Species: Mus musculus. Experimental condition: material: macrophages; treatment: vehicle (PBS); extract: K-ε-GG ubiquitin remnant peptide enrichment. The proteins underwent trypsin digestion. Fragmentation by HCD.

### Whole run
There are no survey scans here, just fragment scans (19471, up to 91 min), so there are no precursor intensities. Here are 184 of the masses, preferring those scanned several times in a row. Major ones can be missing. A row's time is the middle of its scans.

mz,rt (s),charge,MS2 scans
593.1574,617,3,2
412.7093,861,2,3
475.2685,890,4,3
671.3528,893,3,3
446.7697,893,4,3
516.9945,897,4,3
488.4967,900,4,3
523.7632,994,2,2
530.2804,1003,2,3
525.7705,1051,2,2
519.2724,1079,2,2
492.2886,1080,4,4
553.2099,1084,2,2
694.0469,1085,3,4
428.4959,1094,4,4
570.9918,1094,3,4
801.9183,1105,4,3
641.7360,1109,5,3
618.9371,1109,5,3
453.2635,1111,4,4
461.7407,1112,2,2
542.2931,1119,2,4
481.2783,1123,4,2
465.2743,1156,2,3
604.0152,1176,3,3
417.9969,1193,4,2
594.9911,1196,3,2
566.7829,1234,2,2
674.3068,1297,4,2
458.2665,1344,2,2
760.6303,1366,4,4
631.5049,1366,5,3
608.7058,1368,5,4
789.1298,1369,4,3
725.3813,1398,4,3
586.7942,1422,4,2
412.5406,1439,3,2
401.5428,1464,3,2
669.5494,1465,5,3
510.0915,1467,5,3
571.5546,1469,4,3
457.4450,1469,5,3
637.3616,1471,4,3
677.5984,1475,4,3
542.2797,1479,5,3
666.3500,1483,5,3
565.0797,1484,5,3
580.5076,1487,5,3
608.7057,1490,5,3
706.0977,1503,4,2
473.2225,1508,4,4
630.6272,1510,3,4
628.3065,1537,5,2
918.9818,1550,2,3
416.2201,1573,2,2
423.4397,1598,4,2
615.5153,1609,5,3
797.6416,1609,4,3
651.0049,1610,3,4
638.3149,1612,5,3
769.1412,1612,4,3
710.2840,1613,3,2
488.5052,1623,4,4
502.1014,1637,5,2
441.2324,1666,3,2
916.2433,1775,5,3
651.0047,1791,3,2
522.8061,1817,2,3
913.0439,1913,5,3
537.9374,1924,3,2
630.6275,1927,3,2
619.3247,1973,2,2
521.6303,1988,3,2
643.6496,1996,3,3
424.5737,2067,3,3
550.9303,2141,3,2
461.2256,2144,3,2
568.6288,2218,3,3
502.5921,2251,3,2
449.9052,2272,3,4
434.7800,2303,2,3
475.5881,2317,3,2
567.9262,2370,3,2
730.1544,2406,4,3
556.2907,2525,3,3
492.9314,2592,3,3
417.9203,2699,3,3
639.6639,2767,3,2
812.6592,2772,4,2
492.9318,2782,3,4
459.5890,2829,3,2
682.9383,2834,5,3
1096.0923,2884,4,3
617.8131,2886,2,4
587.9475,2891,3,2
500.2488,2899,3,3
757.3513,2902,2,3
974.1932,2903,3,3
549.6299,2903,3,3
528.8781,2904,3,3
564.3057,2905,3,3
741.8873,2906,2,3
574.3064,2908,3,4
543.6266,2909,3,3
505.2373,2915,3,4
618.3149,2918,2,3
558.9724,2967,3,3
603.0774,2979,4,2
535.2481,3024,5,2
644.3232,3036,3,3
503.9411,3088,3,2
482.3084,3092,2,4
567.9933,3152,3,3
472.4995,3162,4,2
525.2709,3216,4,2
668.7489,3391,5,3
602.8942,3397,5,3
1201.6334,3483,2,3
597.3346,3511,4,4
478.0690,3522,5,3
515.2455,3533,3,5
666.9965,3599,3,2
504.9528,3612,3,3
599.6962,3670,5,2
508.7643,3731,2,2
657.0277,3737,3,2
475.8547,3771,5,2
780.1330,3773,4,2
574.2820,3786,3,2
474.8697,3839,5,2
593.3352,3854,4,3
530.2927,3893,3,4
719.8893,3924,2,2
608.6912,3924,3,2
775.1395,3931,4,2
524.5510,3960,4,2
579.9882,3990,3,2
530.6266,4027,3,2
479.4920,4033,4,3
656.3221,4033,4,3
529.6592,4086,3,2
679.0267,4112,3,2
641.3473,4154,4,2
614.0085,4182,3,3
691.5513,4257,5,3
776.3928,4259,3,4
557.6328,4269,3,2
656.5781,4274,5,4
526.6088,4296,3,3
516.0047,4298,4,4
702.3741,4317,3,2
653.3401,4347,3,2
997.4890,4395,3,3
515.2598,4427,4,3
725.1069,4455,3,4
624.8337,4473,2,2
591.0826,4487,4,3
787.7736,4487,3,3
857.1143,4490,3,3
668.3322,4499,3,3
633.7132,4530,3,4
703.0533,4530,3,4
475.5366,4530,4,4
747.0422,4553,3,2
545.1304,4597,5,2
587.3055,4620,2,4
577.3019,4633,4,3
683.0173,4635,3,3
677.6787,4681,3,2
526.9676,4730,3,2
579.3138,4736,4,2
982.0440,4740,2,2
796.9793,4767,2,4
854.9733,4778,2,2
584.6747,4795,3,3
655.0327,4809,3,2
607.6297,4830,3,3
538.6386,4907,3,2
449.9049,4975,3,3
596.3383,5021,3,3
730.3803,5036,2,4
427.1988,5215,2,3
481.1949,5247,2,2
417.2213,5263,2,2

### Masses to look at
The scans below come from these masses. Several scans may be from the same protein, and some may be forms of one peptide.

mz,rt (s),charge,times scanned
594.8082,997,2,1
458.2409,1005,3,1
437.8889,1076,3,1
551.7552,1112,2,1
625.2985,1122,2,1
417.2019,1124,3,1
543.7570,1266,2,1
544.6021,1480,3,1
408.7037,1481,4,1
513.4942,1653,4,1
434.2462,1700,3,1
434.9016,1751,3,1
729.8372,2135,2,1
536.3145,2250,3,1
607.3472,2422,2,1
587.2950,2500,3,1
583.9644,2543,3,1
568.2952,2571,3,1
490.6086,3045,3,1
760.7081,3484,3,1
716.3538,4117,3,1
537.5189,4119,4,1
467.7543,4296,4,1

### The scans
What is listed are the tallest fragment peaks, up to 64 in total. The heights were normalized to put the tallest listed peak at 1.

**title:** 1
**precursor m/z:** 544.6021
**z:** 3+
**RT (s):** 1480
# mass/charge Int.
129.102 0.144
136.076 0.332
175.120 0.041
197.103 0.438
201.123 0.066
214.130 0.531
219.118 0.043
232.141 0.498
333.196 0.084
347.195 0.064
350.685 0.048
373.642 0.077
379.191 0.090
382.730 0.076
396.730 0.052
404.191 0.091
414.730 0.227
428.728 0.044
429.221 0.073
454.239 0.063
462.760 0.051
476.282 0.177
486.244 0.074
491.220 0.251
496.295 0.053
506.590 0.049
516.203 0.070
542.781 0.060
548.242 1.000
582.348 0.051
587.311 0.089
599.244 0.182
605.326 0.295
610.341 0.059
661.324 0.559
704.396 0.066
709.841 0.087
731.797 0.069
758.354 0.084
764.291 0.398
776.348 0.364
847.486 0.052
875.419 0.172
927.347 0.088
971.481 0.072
Peptide candidates:
1. GRPGK[GG]M[Oxidation]VDLGSGDGR (prob. 0.99)
Peak annotations: y(6) = 548.24, y(7) = 661.32, b(2) = 214.13, y(2) = 232.14, b(2)-NH3 = 197.10, y(8) = 776.35, y(5) = 491.22, y(9) = 875.42, y(4) = 404.19, b(6)^2+ = 379.19, y(13)^2+ = 709.84, y(8)-H2O = 758.35, b(8)^2+ = 486.24, b(8) = 971.48, b(9)^2+ = 542.78, b(5) = 610.34, a(5) = 582.35, b(7)^2+ = 428.73, y(1) = 175.12

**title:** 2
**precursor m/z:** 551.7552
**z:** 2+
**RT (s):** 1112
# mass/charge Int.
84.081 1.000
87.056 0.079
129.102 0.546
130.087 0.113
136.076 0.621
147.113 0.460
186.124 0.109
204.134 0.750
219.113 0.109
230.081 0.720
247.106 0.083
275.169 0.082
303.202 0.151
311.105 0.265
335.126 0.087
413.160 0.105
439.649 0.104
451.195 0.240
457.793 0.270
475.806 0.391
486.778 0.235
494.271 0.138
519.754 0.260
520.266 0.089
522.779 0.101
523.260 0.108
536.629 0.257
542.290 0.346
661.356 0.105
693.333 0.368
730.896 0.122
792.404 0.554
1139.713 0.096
Peptide candidates:
1. YM[Oxidation]VK[GG]SC[Carbamidomethyl]GK (prob. 0.99)
Peak annotations: imm K-NH3 = 84.08, y(2) = 204.13, imm Y = 136.08, y(6) = 792.40, y(1)-H2O = 129.10, y(1) = 147.11, y(5) = 693.33, b(2) = 311.11, p-CH4SO^2+ = 519.75, y(4) = 451.20, y(1)-NH3 = 130.09, y(2)-H2O = 186.12, b(2)-CH4SO = 247.11

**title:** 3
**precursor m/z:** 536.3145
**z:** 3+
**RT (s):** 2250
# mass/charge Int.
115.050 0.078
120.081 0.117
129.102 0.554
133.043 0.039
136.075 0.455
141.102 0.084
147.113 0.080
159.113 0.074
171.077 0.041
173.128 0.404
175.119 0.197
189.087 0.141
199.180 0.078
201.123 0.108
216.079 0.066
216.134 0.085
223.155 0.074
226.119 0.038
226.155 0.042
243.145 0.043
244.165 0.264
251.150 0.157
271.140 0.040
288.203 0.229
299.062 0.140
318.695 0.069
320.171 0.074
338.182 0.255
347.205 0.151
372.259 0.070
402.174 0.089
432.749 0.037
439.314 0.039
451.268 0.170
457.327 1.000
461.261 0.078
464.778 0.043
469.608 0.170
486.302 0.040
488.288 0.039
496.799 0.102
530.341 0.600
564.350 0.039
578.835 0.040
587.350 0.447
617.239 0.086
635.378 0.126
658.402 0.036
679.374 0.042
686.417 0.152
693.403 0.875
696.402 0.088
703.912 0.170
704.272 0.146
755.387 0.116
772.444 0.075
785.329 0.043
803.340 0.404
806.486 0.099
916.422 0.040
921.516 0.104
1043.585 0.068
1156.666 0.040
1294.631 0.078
Peptide candidates:
1. SLHLIDK[GG]VTNKPK (prob. 0.99)
Peak annotations: y(1)-H2O = 129.10, y(5) = 587.35, a(2) = 173.13, y(2) = 244.17, b(3) = 338.18, b(4) = 451.27, y(11)^3+ = 469.61, y(11)^2+ = 703.91, y(6) = 686.42, y(10)^2+ = 635.38, b(2) = 201.12, b(7) = 921.52, y(1) = 147.11, b(7)^2+ = 461.26, b(3)-H2O = 320.17, y(3) = 372.26, y(8) = 1043.59, y(7)^2+ = 464.78, y(2)-H2O = 226.16, b(6) = 679.37, y(9)^2+ = 578.84, y(9) = 1156.67, y(4) = 486.30, b(5) = 564.35

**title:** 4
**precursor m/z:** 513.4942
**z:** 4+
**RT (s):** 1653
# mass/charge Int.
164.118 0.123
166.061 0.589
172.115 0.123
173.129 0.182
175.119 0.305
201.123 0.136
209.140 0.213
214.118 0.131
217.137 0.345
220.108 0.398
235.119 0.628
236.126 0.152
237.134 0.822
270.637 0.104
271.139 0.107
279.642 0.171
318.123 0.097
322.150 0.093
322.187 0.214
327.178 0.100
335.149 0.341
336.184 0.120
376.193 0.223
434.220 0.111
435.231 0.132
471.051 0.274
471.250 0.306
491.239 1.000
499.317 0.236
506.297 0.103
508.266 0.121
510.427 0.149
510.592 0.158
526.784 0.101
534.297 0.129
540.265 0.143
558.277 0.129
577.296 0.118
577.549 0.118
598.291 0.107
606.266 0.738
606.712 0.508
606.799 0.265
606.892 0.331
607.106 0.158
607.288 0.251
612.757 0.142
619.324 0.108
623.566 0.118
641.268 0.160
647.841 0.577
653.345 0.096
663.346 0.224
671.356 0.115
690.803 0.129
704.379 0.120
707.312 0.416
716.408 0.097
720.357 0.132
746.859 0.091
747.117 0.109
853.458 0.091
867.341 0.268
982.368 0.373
Peptide candidates:
1. VHPHSLVGK[GG]DC[Carbamidomethyl]TDGVC[Carbamidomethyl]R (prob. 0.99)
Peak annotations: y(4) = 491.24, b(2) = 237.13, y(5) = 606.27, internal HP = 235.12, y(6) = 707.31, y(8) = 982.37, y(2) = 335.15, b(4) = 471.25, y(1) = 175.12, y(7) = 867.34, a(2) = 209.14, internal SL-CO = 173.13, b(5)^2+ = 279.64, y(10)^2+ = 641.27, b(4)^2+ = 236.13, b(5)-H2O = 540.27, y(9)^2+ = 612.76, internal SL = 201.12, y(11)^2+ = 690.80, b(5) = 558.28, b(6)^2+ = 336.18, b(6) = 671.36, y(3) = 434.22, b(5)-H2O^2+ = 270.64, b(9)-NH3^2+ = 526.78, b(6)-H2O^2+ = 327.18, y(2)-NH3 = 318.12, b(6)-H2O = 653.35, internal PHS = 322.15

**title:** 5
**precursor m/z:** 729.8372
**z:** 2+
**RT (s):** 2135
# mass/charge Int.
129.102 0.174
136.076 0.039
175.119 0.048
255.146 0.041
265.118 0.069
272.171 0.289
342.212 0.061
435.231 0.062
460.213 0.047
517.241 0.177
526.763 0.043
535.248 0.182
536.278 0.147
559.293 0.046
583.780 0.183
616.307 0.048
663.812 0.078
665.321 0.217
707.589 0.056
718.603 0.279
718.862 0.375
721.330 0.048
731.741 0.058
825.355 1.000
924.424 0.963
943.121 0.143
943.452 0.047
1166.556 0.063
Peptide candidates:
1. EYK[GG]VC[Carbamidomethyl]ETYPR (prob. 0.99)
Peak annotations: y(6) = 825.36, y(7) = 924.42, y(2) = 272.17, y(5) = 665.32, y(8)^2+ = 583.78, b(3) = 535.25, b(3)-H2O = 517.24, y(4) = 536.28, a(2) = 265.12, y(8) = 1166.56, y(3) = 435.23, internal K[GG]V = 342.21, y(1) = 175.12, b(4)-H2O = 616.31, p-NH3^2+ = 721.33, y(2)-NH3 = 255.15, imm Y = 136.08

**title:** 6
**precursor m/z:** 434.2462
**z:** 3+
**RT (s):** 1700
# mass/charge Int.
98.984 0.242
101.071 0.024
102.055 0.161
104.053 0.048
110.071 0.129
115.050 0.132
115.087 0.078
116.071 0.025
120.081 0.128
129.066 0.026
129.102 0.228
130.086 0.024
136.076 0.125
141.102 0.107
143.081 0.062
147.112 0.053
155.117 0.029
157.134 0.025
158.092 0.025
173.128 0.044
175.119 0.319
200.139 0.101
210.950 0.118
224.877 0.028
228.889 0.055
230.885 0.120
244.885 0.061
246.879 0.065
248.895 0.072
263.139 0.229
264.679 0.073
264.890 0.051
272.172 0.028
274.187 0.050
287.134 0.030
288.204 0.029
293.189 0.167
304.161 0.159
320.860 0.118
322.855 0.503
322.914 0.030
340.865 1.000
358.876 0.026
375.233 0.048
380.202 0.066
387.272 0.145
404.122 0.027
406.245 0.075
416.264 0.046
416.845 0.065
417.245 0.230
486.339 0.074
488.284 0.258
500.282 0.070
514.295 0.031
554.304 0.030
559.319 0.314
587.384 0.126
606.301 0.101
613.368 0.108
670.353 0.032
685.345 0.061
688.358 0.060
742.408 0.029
Peptide candidates:
1. KK[GG]EIEAAIER (prob. 0.90)
2. K[GG]KEIEAAIER (prob. 0.05)
Too few site-determining ions to place the modification firmly.
Peak annotations for the leading candidate: y(1) = 175.12, y(5) = 559.32, y(4) = 488.28, y(3) = 417.25, imm E = 102.06, y(2) = 304.16, b(4) = 613.37, b(3) = 500.28, y(6) = 688.36, y(6)-H2O = 670.35, y(2)-NH3 = 287.13, b(5) = 742.41, y(1)-NH3 = 158.09

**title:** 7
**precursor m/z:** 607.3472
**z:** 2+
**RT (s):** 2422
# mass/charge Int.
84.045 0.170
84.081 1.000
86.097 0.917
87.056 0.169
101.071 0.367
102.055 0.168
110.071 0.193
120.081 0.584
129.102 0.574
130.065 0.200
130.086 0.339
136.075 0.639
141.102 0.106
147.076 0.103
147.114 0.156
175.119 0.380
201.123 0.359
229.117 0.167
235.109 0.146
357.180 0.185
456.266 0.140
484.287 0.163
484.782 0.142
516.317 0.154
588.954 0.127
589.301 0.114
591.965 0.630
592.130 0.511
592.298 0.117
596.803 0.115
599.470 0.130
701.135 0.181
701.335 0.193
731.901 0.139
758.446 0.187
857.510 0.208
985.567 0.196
Peptide candidates:
1. VEQVK[GG]LLDR (prob. 0.99)
Peak annotations: imm L/I = 86.10, y(1) = 175.12, imm Q = 101.07, a(2) = 201.12, y(6) = 857.51, y(7) = 985.57, y(5) = 758.45, b(3) = 357.18, imm E-H2O = 84.05, imm E = 102.06, b(2) = 229.12, y(7)-H2O^2+ = 484.29, y(4) = 516.32, y(7)-NH3^2+ = 484.78

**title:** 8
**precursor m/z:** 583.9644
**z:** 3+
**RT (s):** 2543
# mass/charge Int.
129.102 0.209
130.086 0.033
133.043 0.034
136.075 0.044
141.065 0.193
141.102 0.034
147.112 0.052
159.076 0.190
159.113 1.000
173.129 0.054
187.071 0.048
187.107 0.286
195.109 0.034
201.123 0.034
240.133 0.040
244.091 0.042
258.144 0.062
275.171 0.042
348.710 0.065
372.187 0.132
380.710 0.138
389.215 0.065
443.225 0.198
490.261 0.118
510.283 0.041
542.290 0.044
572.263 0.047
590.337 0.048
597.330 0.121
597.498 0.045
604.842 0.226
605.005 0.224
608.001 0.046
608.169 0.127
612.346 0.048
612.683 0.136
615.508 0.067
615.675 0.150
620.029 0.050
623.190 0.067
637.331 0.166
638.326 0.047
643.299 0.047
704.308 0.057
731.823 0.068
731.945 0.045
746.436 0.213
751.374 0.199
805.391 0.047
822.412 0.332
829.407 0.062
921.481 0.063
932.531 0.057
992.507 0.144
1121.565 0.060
Peptide candidates:
1. SVAEK[GG]EAVANFTNQK (prob. 0.99)
Peak annotations: a(2) = 159.11, y(7) = 822.41, b(2) = 187.11, y(1)-H2O = 129.10, y(6) = 751.37, internal AEK[GG] = 443.23, y(5) = 637.33, y(9) = 992.51, y(3)-NH3 = 372.19, y(4) = 490.26, y(3) = 389.22, y(8) = 921.48, b(3) = 258.14, b(7) = 829.41, y(10) = 1121.57, y(1) = 147.11, y(7)-NH3 = 805.39, internal AEK[GG]E = 572.26, internal VAEK[GG] = 542.29, y(2) = 275.17, b(3)-H2O = 240.13, y(3)^2+ = 195.11, y(1)-NH3 = 130.09

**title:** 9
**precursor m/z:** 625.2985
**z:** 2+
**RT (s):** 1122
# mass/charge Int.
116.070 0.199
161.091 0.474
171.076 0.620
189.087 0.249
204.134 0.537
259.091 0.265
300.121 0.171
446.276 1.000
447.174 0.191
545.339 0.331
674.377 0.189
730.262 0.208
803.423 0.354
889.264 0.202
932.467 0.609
Peptide candidates:
1. STEEEEVK[GG]GK (prob. 0.98)
Peak annotations: y(3) = 446.28, b(2)-H2O = 171.08, y(7) = 932.47, y(2) = 204.13, a(2) = 161.09, y(6) = 803.42, y(4) = 545.34, internal EE = 259.09, b(2) = 189.09, b(4) = 447.17, y(5) = 674.38, b(3)-H2O = 300.12

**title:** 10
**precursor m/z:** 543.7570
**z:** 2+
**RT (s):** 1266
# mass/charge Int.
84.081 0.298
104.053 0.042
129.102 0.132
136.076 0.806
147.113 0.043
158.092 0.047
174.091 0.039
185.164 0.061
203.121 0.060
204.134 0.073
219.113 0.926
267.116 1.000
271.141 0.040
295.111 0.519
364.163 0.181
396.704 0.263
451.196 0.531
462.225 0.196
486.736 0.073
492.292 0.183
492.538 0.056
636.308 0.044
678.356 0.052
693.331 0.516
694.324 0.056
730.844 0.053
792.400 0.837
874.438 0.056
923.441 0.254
Compared with scan 2, the neutral mass is about 16.00 Da lighter. Shared peaks include scan 2's y(1), y(2), y(4), y(5) and y(6). Moved by the same mass: that scan's b(2) to 295.11.
Peptide candidates:
1. YMVK[GG]SC[Carbamidomethyl]GK (prob. 0.99)
Peak annotations: a(2) = 267.12, y(6) = 792.40, imm Y = 136.08, y(4) = 451.20, b(2) = 295.11, y(5) = 693.33, imm K-NH3 = 84.08, y(6)^2+ = 396.70, y(7) = 923.44, y(7)^2+ = 462.23, y(3) = 364.16, y(1)-H2O = 129.10, y(2) = 204.13, b(4) = 636.31, y(1) = 147.11, imm M = 104.05

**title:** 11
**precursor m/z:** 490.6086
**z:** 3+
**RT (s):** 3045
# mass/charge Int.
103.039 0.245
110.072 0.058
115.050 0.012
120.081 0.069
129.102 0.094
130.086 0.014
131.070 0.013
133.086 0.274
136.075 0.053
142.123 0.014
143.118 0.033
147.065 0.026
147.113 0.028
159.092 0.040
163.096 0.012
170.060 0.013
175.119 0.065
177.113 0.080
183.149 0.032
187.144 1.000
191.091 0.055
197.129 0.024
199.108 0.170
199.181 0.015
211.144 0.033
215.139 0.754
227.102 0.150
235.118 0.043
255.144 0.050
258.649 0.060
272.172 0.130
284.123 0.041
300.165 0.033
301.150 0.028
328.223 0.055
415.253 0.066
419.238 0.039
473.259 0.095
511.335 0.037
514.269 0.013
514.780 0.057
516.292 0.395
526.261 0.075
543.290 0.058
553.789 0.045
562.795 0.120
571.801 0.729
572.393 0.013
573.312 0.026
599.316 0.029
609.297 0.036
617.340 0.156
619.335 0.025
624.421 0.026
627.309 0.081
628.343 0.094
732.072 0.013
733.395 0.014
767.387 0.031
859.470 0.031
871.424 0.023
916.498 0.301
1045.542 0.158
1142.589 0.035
Peptide candidates:
1. TLIPEGK[GG]TPFPR (prob. 0.99)
Peak annotations: a(2) = 187.14, b(2) = 215.14, y(9)^2+ = 571.80, y(4) = 516.29, y(7) = 916.50, internal TP = 199.11, y(8) = 1045.54, y(5) = 617.34, internal PE = 227.10, y(2) = 272.17, y(9)-H2O^2+ = 562.80, y(10)^2+ = 628.34, internal PEGK[GG]T = 627.31, internal PEGK[GG] = 526.26, imm F = 120.08, y(1) = 175.12, y(4)^2+ = 258.65, b(3) = 328.22, y(2)-NH3 = 255.14, internal PEG = 284.12, y(3) = 419.24, y(9) = 1142.59, y(5)-H2O^2+ = 300.17, internal IP = 211.14, internal IP-CO = 183.15, y(6) = 859.47, y(10)-H2O^2+ = 619.34, b(2)-H2O = 197.13, y(8)-H2O^2+ = 514.27

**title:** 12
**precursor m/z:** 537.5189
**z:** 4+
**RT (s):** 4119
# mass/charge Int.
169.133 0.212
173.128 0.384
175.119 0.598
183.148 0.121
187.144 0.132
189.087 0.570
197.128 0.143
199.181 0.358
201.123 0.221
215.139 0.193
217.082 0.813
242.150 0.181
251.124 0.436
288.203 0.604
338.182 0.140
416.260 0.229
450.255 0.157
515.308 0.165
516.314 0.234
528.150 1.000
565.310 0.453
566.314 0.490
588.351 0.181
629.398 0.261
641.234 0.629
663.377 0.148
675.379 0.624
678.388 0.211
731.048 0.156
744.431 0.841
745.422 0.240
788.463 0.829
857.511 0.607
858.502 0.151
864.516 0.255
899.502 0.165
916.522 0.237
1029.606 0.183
Peptide candidates:
1. DC[Carbamidomethyl]HDIYNSLLQLSK[GG]QAK (prob. 0.90)
Peak annotations: b(4) = 528.15, y(6) = 788.46, b(5) = 641.23, y(5) = 675.38, y(7) = 916.52, y(2)-NH3 = 201.12, y(8) = 1029.61, y(4) = 588.35, y(8)^2+ = 515.31, y(7)-NH3 = 899.50, y(7)-NH3^2+ = 450.26, y(11)-H2O^2+ = 663.38

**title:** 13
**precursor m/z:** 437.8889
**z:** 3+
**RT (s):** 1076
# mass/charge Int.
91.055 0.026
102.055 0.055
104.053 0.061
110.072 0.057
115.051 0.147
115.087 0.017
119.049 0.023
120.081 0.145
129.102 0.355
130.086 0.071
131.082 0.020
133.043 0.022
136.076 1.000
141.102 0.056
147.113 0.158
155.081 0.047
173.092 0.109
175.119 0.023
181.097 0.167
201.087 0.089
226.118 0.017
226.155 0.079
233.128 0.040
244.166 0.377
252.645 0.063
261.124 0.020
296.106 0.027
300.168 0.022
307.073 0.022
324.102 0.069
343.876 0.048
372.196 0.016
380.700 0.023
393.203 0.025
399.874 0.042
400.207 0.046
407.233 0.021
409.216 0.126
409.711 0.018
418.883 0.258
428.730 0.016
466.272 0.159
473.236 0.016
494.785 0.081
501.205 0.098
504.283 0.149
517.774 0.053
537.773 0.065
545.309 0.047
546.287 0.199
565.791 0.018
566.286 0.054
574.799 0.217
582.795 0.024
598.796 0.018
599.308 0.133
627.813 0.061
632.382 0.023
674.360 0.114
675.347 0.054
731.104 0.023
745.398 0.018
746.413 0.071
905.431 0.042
Peptide candidates:
1. YC[Carbamidomethyl]K[GG]NKPYPK (prob. 0.80)
2. YC[Carbamidomethyl]KNK[GG]PYPK (prob. 0.15)
Too few site-determining ions to place the modification firmly.
Peak annotations for the leading candidate: imm Y = 136.08, y(2) = 244.17, y(1)-H2O = 129.10, y(8)^2+ = 574.80, y(1) = 147.11, y(4) = 504.28, y(7)^2+ = 494.79, y(2)-H2O = 226.16, y(6) = 746.41, y(1)-NH3 = 130.09, b(2) = 324.10, y(4)^2+ = 252.65, y(8)-NH3^2+ = 566.29, b(6) = 905.43, internal PY-CO = 233.13, a(2) = 296.11, y(5) = 632.38, imm C(cam) = 133.04, y(3) = 407.23, internal PY = 261.12

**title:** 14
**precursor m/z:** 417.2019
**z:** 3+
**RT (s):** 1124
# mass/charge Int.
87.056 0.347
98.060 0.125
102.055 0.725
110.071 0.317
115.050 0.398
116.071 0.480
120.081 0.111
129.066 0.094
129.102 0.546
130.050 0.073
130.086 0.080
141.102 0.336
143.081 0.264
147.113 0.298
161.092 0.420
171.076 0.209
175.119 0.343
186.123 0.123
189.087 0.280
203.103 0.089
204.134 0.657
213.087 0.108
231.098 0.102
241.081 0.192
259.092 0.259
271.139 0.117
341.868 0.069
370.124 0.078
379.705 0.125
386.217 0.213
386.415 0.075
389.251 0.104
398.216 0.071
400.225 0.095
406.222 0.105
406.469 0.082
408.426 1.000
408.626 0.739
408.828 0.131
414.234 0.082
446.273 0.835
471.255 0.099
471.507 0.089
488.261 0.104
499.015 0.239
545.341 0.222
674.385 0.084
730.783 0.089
The same neutral mass as scan 9, at another charge and at about the same time. The peaks in common include that scan's b(2), y(2), y(3), y(4) and y(5).
Peptide candidates:
1. STEEEEVK[GG]GK (prob. 0.99)
Peak annotations: y(3) = 446.27, imm E = 102.06, y(2) = 204.13, y(1)-H2O = 129.10, a(2) = 161.09, y(1) = 147.11, b(2) = 189.09, y(4) = 545.34, b(2)-H2O = 171.08, y(2)-H2O = 186.12, internal EVK[GG] = 471.26, y(5) = 674.39, y(1)-NH3 = 130.09

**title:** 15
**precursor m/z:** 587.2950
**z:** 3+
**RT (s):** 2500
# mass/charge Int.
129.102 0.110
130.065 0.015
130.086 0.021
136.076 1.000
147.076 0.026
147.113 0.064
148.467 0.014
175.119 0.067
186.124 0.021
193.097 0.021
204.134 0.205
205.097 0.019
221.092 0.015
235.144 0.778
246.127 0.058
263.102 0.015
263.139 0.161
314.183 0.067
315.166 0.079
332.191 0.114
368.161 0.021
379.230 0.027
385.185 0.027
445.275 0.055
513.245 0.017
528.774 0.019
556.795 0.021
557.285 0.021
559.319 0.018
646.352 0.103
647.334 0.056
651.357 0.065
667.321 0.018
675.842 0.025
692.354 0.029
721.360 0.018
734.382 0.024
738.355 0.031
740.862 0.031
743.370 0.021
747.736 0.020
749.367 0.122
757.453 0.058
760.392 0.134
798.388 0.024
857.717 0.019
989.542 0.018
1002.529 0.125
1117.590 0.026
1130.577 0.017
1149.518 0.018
Peptide candidates:
1. YVFGYQK[GG]NSNIQGK (prob. 0.99)
Peak annotations: imm Y = 136.08, a(2) = 235.14, y(2) = 204.13, b(2) = 263.14, y(7) = 760.39, y(8) = 1002.53, y(12)^2+ = 749.37, y(3) = 332.19, y(1)-H2O = 129.10, y(6) = 646.35, y(3)-NH3 = 315.17, y(3)-H2O = 314.18, y(1) = 147.11, y(10)^2+ = 647.33, y(4) = 445.28, y(12)-NH3^2+ = 740.86, y(11)^2+ = 675.84, b(13)-H2O^2+ = 798.39, internal FGY = 368.16, y(1)-NH3 = 130.09, y(7)-NH3 = 743.37, y(2)-H2O = 186.12, internal GY-CO = 193.10, y(9)-H2O^2+ = 556.80, y(9)-NH3^2+ = 557.29, internal FG = 205.10, y(5) = 559.32, y(11)-NH3^2+ = 667.32, y(9) = 1130.58, internal GY = 221.09

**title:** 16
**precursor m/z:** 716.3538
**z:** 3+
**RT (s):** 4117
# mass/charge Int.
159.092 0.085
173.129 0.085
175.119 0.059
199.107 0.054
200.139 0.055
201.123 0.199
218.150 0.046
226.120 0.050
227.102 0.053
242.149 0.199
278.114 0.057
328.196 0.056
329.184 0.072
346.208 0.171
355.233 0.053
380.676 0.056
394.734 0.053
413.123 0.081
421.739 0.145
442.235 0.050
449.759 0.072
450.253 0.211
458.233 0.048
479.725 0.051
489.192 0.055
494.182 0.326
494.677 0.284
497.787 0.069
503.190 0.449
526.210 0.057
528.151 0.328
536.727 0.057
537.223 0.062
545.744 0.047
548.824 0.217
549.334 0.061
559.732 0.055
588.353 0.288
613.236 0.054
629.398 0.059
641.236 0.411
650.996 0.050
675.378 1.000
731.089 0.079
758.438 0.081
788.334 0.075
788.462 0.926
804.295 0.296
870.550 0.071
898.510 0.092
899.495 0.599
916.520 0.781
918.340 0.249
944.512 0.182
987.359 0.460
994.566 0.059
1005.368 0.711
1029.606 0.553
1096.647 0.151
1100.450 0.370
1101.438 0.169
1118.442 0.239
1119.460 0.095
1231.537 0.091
The same neutral mass as scan 12, in a different charge state and at about the same time. Shared peaks include that scan's b(4), b(5), y(4), y(5), y(6), y(7) and y(8).
Peptide candidates:
1. DC[Carbamidomethyl]HDIYNSLLQLSK[GG]QAK (prob. 0.99)
Peak annotations: y(5) = 675.38, y(6) = 788.46, y(7) = 916.52, b(8) = 1005.37, y(7)-NH3 = 899.50, y(8) = 1029.61, b(8)-H2O = 987.36, b(8)^2+ = 503.19, b(5) = 641.24, b(9)-H2O = 1100.45, b(4) = 528.15, b(8)-H2O^2+ = 494.18, b(6) = 804.30, y(4) = 588.35, b(8)-NH3^2+ = 494.68, b(7) = 918.34, b(9) = 1118.44, y(7)-NH3^2+ = 450.25, y(2)-NH3 = 201.12, internal LQ = 242.15, y(3) = 346.21, b(9)-NH3 = 1101.44, y(7)-H2O = 898.51, b(10) = 1231.54, b(3) = 413.12, y(7)-H2O^2+ = 449.76, y(3)-NH3 = 329.18, internal YN = 278.11, internal C[Carbamidomethyl]HDI = 526.21, y(3)-H2O = 328.20, y(2)-H2O = 200.14, b(9)^2+ = 559.73, a(5) = 613.24, internal LLQ = 355.23, y(6)^2+ = 394.73, internal SK[GG]Q = 458.23, y(2) = 218.15

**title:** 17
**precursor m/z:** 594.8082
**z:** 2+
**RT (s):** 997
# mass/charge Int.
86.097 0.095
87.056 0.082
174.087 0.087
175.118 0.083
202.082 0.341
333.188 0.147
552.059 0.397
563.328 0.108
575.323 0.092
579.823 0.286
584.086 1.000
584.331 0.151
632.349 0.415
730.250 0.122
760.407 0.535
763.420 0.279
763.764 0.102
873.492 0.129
Peptide candidates:
1. NSNIQGK[GG]GTR (prob. 0.99)
Peak annotations: y(6) = 760.41, y(5) = 632.35, b(2) = 202.08, y(3) = 333.19, y(7) = 873.49, imm L/I = 86.10, y(4) = 575.32, a(2) = 174.09, y(1) = 175.12, a(1) = 87.06

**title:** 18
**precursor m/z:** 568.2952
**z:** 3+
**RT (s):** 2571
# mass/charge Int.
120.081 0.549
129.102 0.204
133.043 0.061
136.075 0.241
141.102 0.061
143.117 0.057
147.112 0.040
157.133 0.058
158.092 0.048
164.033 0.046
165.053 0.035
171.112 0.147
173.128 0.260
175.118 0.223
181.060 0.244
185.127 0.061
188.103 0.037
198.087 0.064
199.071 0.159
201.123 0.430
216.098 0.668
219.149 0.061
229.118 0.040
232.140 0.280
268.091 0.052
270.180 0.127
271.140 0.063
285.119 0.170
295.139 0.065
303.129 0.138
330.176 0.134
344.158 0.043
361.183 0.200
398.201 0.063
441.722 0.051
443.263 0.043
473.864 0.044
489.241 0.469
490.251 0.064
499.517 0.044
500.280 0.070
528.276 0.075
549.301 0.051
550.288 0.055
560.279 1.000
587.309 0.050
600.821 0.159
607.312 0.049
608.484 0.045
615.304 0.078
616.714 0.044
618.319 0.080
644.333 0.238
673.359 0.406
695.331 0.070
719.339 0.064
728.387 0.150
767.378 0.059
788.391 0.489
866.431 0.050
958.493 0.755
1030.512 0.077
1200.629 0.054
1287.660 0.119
Peptide candidates:
1. SQSISK[GG]GLDIAQEGR (prob. 0.99)
Peak annotations: y(5) = 560.28, y(9) = 958.49, b(2) = 216.10, y(7) = 788.39, y(4) = 489.24, internal SI = 201.12, y(6) = 673.36, y(2) = 232.14, internal SI-CO = 173.13, y(11)^2+ = 644.33, y(1) = 175.12, y(3) = 361.18, b(3)-H2O = 285.12, b(2)-NH3 = 199.07, y(10)^2+ = 600.82, internal GL = 171.11, b(3) = 303.13, internal SK[GG] = 330.18, y(11) = 1287.66, b(9) = 1030.51, internal K[GG]GLD = 528.28, internal ISK[GG]G = 500.28, b(2)-H2O = 198.09, b(4)-H2O = 398.20, internal IA = 185.13, internal IA-CO = 157.13, internal GL-CO = 143.12, y(10) = 1200.63, y(1)-NH3 = 158.09, y(3)-NH3 = 344.16, internal ISK[GG] = 443.26, internal LD = 229.12, a(2) = 188.10

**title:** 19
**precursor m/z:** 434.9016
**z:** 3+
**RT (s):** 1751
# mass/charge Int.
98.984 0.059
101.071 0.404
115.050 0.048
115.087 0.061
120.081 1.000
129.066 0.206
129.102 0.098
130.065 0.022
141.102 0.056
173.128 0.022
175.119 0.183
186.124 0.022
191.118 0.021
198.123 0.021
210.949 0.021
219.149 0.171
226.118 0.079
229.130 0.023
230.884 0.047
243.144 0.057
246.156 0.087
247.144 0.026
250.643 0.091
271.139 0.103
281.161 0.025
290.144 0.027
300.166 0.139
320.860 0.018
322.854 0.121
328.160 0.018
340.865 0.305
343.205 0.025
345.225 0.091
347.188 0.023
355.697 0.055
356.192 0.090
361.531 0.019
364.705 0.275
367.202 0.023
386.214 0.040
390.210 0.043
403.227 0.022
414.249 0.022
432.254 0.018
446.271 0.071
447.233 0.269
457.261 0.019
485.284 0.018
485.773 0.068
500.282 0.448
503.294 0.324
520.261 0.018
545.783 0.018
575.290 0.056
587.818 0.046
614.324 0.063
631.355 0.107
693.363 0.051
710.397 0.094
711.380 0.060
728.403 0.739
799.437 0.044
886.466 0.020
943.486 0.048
Peptide candidates:
1. GAFGK[GG]PQGTVAR (prob. 0.99)
Peak annotations: imm F = 120.08, y(7) = 728.40, a(2) = 101.07, y(5) = 503.29, y(7)^2+ = 364.71, internal FGK[GG] = 447.23, b(2) = 129.07, y(1) = 175.12, internal GK[GG] = 300.17, y(6) = 631.36, y(7)-H2O = 710.40, y(3) = 345.23, y(7)-NH3^2+ = 356.19, y(2) = 246.16, internal PQ = 226.12, y(4) = 446.27, y(8)^2+ = 485.77, y(6)-NH3 = 614.32, y(7)-NH3 = 711.38, y(5)-H2O^2+ = 243.14, b(5) = 575.29, y(7)-H2O^2+ = 355.70, y(10)^2+ = 587.82, y(2)-NH3 = 229.13, internal PQ-CO = 198.12, b(6)-NH3^2+ = 328.16, y(5)-H2O = 485.28

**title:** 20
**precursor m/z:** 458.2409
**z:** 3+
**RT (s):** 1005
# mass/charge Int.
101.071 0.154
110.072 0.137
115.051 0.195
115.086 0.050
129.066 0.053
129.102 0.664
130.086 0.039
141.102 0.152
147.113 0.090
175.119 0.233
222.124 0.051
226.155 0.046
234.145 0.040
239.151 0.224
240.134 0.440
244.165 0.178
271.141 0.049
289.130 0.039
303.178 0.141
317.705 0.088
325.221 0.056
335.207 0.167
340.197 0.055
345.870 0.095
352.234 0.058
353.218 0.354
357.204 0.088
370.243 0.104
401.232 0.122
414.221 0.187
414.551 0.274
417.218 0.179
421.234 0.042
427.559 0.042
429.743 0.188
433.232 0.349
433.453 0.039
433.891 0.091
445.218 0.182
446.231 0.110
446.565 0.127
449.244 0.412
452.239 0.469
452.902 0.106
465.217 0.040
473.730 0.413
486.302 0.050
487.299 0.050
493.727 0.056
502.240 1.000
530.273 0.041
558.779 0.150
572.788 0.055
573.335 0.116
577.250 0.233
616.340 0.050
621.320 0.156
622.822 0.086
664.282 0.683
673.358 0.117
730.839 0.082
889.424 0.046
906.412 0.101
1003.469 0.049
Peptide candidates:
1. QKIPK[GG]SC[Carbamidomethyl]NQR (prob. 0.99)
Peak annotations: y(7)^2+ = 502.24, y(5) = 664.28, p-H2O^3+ = 452.24, b(2)-NH3 = 240.13, b(3)-NH3 = 353.22, y(4) = 577.25, y(1) = 175.12, b(2)-H2O = 239.15, y(3) = 417.22, a(1) = 101.07, y(8)^2+ = 558.78, y(2) = 303.18, b(3) = 370.24, y(6) = 906.41, y(9)^2+ = 622.82, b(3)-H2O = 352.23, y(7)-NH3^2+ = 493.73, internal PK[GG] = 340.20, y(7) = 1003.47, y(4)^2+ = 289.13

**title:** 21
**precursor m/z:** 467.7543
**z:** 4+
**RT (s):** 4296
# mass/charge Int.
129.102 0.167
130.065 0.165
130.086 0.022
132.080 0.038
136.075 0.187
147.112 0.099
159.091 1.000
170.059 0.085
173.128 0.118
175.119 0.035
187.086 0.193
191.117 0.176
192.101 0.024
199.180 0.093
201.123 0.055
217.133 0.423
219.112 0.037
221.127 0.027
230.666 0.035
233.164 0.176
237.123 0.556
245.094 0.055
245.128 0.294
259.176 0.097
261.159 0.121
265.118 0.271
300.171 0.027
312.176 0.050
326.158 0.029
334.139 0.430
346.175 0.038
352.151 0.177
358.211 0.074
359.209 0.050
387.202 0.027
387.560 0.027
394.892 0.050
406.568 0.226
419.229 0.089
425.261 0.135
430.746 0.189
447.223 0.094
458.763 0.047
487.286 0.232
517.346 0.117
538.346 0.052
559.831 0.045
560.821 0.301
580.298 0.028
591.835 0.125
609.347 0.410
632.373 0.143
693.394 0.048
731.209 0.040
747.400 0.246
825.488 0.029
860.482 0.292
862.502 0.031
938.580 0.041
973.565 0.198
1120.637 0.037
Peptide candidates:
1. TYSLWPFLLDDK[GG]KK (prob. 0.55)
2. TYSLWPFLLDDKK[GG]K (prob. 0.45)
Too few site-determining ions to place the modification firmly.
Peak annotations for the leading candidate: imm W = 159.09, a(2) = 237.12, b(3)-H2O = 334.14, internal PF-CO = 217.13, y(9)^2+ = 609.35, y(8)^2+ = 560.82, internal PF = 245.13, y(6) = 860.48, b(2) = 265.12, y(5) = 747.40, y(7)^2+ = 487.29, y(9)^3+ = 406.57, y(7) = 973.57, y(6)^2+ = 430.75, imm Y = 136.08, b(3) = 352.15, internal FL-CO = 233.16, y(1)-H2O = 129.10, y(4) = 632.37, internal FL = 261.16, internal SL-CO = 173.13, y(3) = 517.35, y(1) = 147.11, y(3)^2+ = 259.18, b(4)-H2O = 447.22, internal PFL = 358.21, internal SL = 201.12, y(8) = 1120.64, internal LW = 300.17, internal SLW = 387.20, y(1)-NH3 = 130.09

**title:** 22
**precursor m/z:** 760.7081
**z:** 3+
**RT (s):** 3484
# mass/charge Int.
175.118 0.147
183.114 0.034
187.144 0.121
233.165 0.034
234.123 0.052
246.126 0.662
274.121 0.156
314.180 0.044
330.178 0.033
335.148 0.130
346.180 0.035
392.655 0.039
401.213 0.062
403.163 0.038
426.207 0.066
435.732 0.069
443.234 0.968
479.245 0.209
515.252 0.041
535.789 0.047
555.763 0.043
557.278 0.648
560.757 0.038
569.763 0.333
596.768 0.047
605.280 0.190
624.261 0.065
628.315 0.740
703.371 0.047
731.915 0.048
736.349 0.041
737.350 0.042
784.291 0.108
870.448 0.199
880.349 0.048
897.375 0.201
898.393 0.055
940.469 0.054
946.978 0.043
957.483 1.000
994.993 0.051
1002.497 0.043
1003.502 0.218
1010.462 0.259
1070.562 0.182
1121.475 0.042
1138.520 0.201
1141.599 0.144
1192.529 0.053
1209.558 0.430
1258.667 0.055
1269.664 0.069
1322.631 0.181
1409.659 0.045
Peptide candidates:
1. C[Carbamidomethyl]LEDEHLLQAISK[GG]ANPGNR at M+1 (prob. 0.90)
Peak annotations: y(8) = 957.48, y(4) = 443.23, y(6) = 628.32, a(2) = 246.13, y(5) = 557.28, b(10) = 1209.56, b(9)^2+ = 569.76, b(8) = 1010.46, y(17)^2+ = 1003.50, y(8)^2+ = 479.25, b(7) = 897.38, b(9) = 1138.52, y(7) = 870.45, b(10)^2+ = 605.28, y(9) = 1070.56, b(11) = 1322.63, b(2) = 274.12, y(1) = 175.12, y(10) = 1141.60, b(6) = 784.29, y(11) = 1269.66, y(7)^2+ = 435.73, y(4)-NH3 = 426.21, internal SK[GG]A = 401.21, y(8)-NH3 = 940.47, b(10)-NH3 = 1192.53, y(17)-NH3^2+ = 994.99, b(10)-NH3^2+ = 596.77, y(9)^2+ = 535.79, b(12) = 1409.66, internal K[GG]A = 314.18, b(9)-NH3 = 1121.48, internal SK[GG]AN = 515.25, b(6)^2+ = 392.66, b(3) = 403.16, b(9)-H2O^2+ = 560.76, y(3) = 346.18, internal SK[GG] = 330.18

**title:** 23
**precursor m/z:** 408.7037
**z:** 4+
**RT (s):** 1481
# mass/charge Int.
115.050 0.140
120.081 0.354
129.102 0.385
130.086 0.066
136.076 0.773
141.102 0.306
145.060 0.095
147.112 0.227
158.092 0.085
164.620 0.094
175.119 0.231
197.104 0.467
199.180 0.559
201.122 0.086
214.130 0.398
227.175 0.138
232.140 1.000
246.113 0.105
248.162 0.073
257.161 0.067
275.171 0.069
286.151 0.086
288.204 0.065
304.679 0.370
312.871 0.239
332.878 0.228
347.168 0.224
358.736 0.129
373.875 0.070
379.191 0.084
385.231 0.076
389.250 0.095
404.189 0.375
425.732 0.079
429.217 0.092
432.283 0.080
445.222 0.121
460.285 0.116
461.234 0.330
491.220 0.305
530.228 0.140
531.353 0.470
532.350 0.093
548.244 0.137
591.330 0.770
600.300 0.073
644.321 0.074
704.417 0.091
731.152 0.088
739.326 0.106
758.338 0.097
The same neutral mass as scan 1, at another charge and at about the same time. The peaks in common include that scan's b(2), b(6)^2+, y(1), y(2), y(4), y(5) and y(6).
Peptide candidates:
1. GRPGK[GG]M[Oxidation]VDLGSGDGR (prob. 0.99)
Peak annotations: y(2) = 232.14, b(2)-NH3 = 197.10, b(2) = 214.13, y(4) = 404.19, y(5) = 491.22, y(1) = 175.12, y(3) = 347.17, y(6)-H2O = 530.23, y(6) = 548.24, y(5)^2+ = 246.11, y(8)-H2O = 758.34, b(12)^3+ = 429.22, b(7)^3+ = 286.15, y(1)-NH3 = 158.09, b(6)^2+ = 379.19

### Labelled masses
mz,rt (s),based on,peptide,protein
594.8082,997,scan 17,NSNIQGK[GG]GTR,Shcbp1
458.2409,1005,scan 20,QKIPK[GG]SC[Carbamidomethyl]NQR,"Predicted gene, 58608 (A0A9L6KDY4)"
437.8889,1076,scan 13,YC[Carbamidomethyl]K[GG]NKPYPK (site uncertain),Rpl10 (or a close relative)
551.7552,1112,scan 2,YM[Oxidation]VK[GG]SC[Carbamidomethyl]GK,Rpl10 (or a close relative)
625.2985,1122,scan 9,STEEEEVK[GG]GK,Tatdn2
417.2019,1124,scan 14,STEEEEVK[GG]GK,Tatdn2
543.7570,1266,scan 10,YMVK[GG]SC[Carbamidomethyl]GK,Rpl10 (or a close relative)
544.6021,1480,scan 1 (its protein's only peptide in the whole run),GRPGK[GG]M[Oxidation]VDLGSGDGR,Antkmt (rests on one peptide)
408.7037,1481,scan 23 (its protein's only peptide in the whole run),GRPGK[GG]M[Oxidation]VDLGSGDGR,Antkmt (rests on one peptide)
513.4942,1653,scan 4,VHPHSLVGK[GG]DC[Carbamidomethyl]TDGVC[Carbamidomethyl]R,Relb
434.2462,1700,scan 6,KK[GG]EIEAAIER (site uncertain),Relb
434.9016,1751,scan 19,GAFGK[GG]PQGTVAR,Rpl10 (or a close relative)
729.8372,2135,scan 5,EYK[GG]VC[Carbamidomethyl]ETYPR,Mtmr6
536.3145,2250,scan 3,SLHLIDK[GG]VTNKPK,"Predicted gene, 58608 (A0A9L6KDY4)"
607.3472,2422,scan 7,VEQVK[GG]LLDR,Mtmr6
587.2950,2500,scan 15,YVFGYQK[GG]NSNIQGK,Shcbp1
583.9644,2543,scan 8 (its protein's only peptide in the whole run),SVAEK[GG]EAVANFTNQK,Bmp2k (rests on one peptide)
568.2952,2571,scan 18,SQSISK[GG]GLDIAQEGR,Tatdn2
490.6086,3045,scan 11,TLIPEGK[GG]TPFPR,Shcbp1
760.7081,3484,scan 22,C[Carbamidomethyl]LEDEHLLQAISK[GG]ANPGNR at M+1,Mtmr6
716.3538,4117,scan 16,DC[Carbamidomethyl]HDIYNSLLQLSK[GG]QAK,Mtmr6
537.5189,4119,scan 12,DC[Carbamidomethyl]HDIYNSLLQLSK[GG]QAK,Mtmr6
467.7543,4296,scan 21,TYSLWPFLLDDK[GG]KK (site uncertain),Mtmr6

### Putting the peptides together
- Scans 2, 10, 13 and 19: 3 peptides of Large ribosomal subunit protein uL16 (Rpl10, Q6ZWV3). These scans cover residues 11-19, 75-82 and 117-128 of its 214 residues. Each could also come from a close relative.
- Scans 3 and 20: 2 peptides of Predicted gene, 58608 (Gm58608, A0A9L6KDY4). These scans cover residues 55-77 of its 97 residues.
- Scans 4 and 6: 2 peptides of Transcription factor RelB (Relb, Q04863). These scans cover residues 171-187 and 210-219 of its 558 residues.
- Scans 5, 7, 12, 16, 21 and 22: 5 peptides of Phosphatidylinositol-3,5-bisphosphate 3-phosphatase MTMR6 (Mtmr6, Q8VE11). These scans cover residues 9-17, 87-103, 152-161, 214-232 and 454-467 of its 617 residues.
- Scans 9, 14 and 18: 2 peptides of MKIAA0218 protein (Tatdn2, Q571H2). These scans cover residues 462-476 and 488-497 of its 796 residues.
- Scans 11, 15 and 17: 3 peptides of SHC SH2 domain-binding protein 1 (Shcbp1, Q9Z179). These scans cover residues 58-69 and 309-325 of its 668 residues.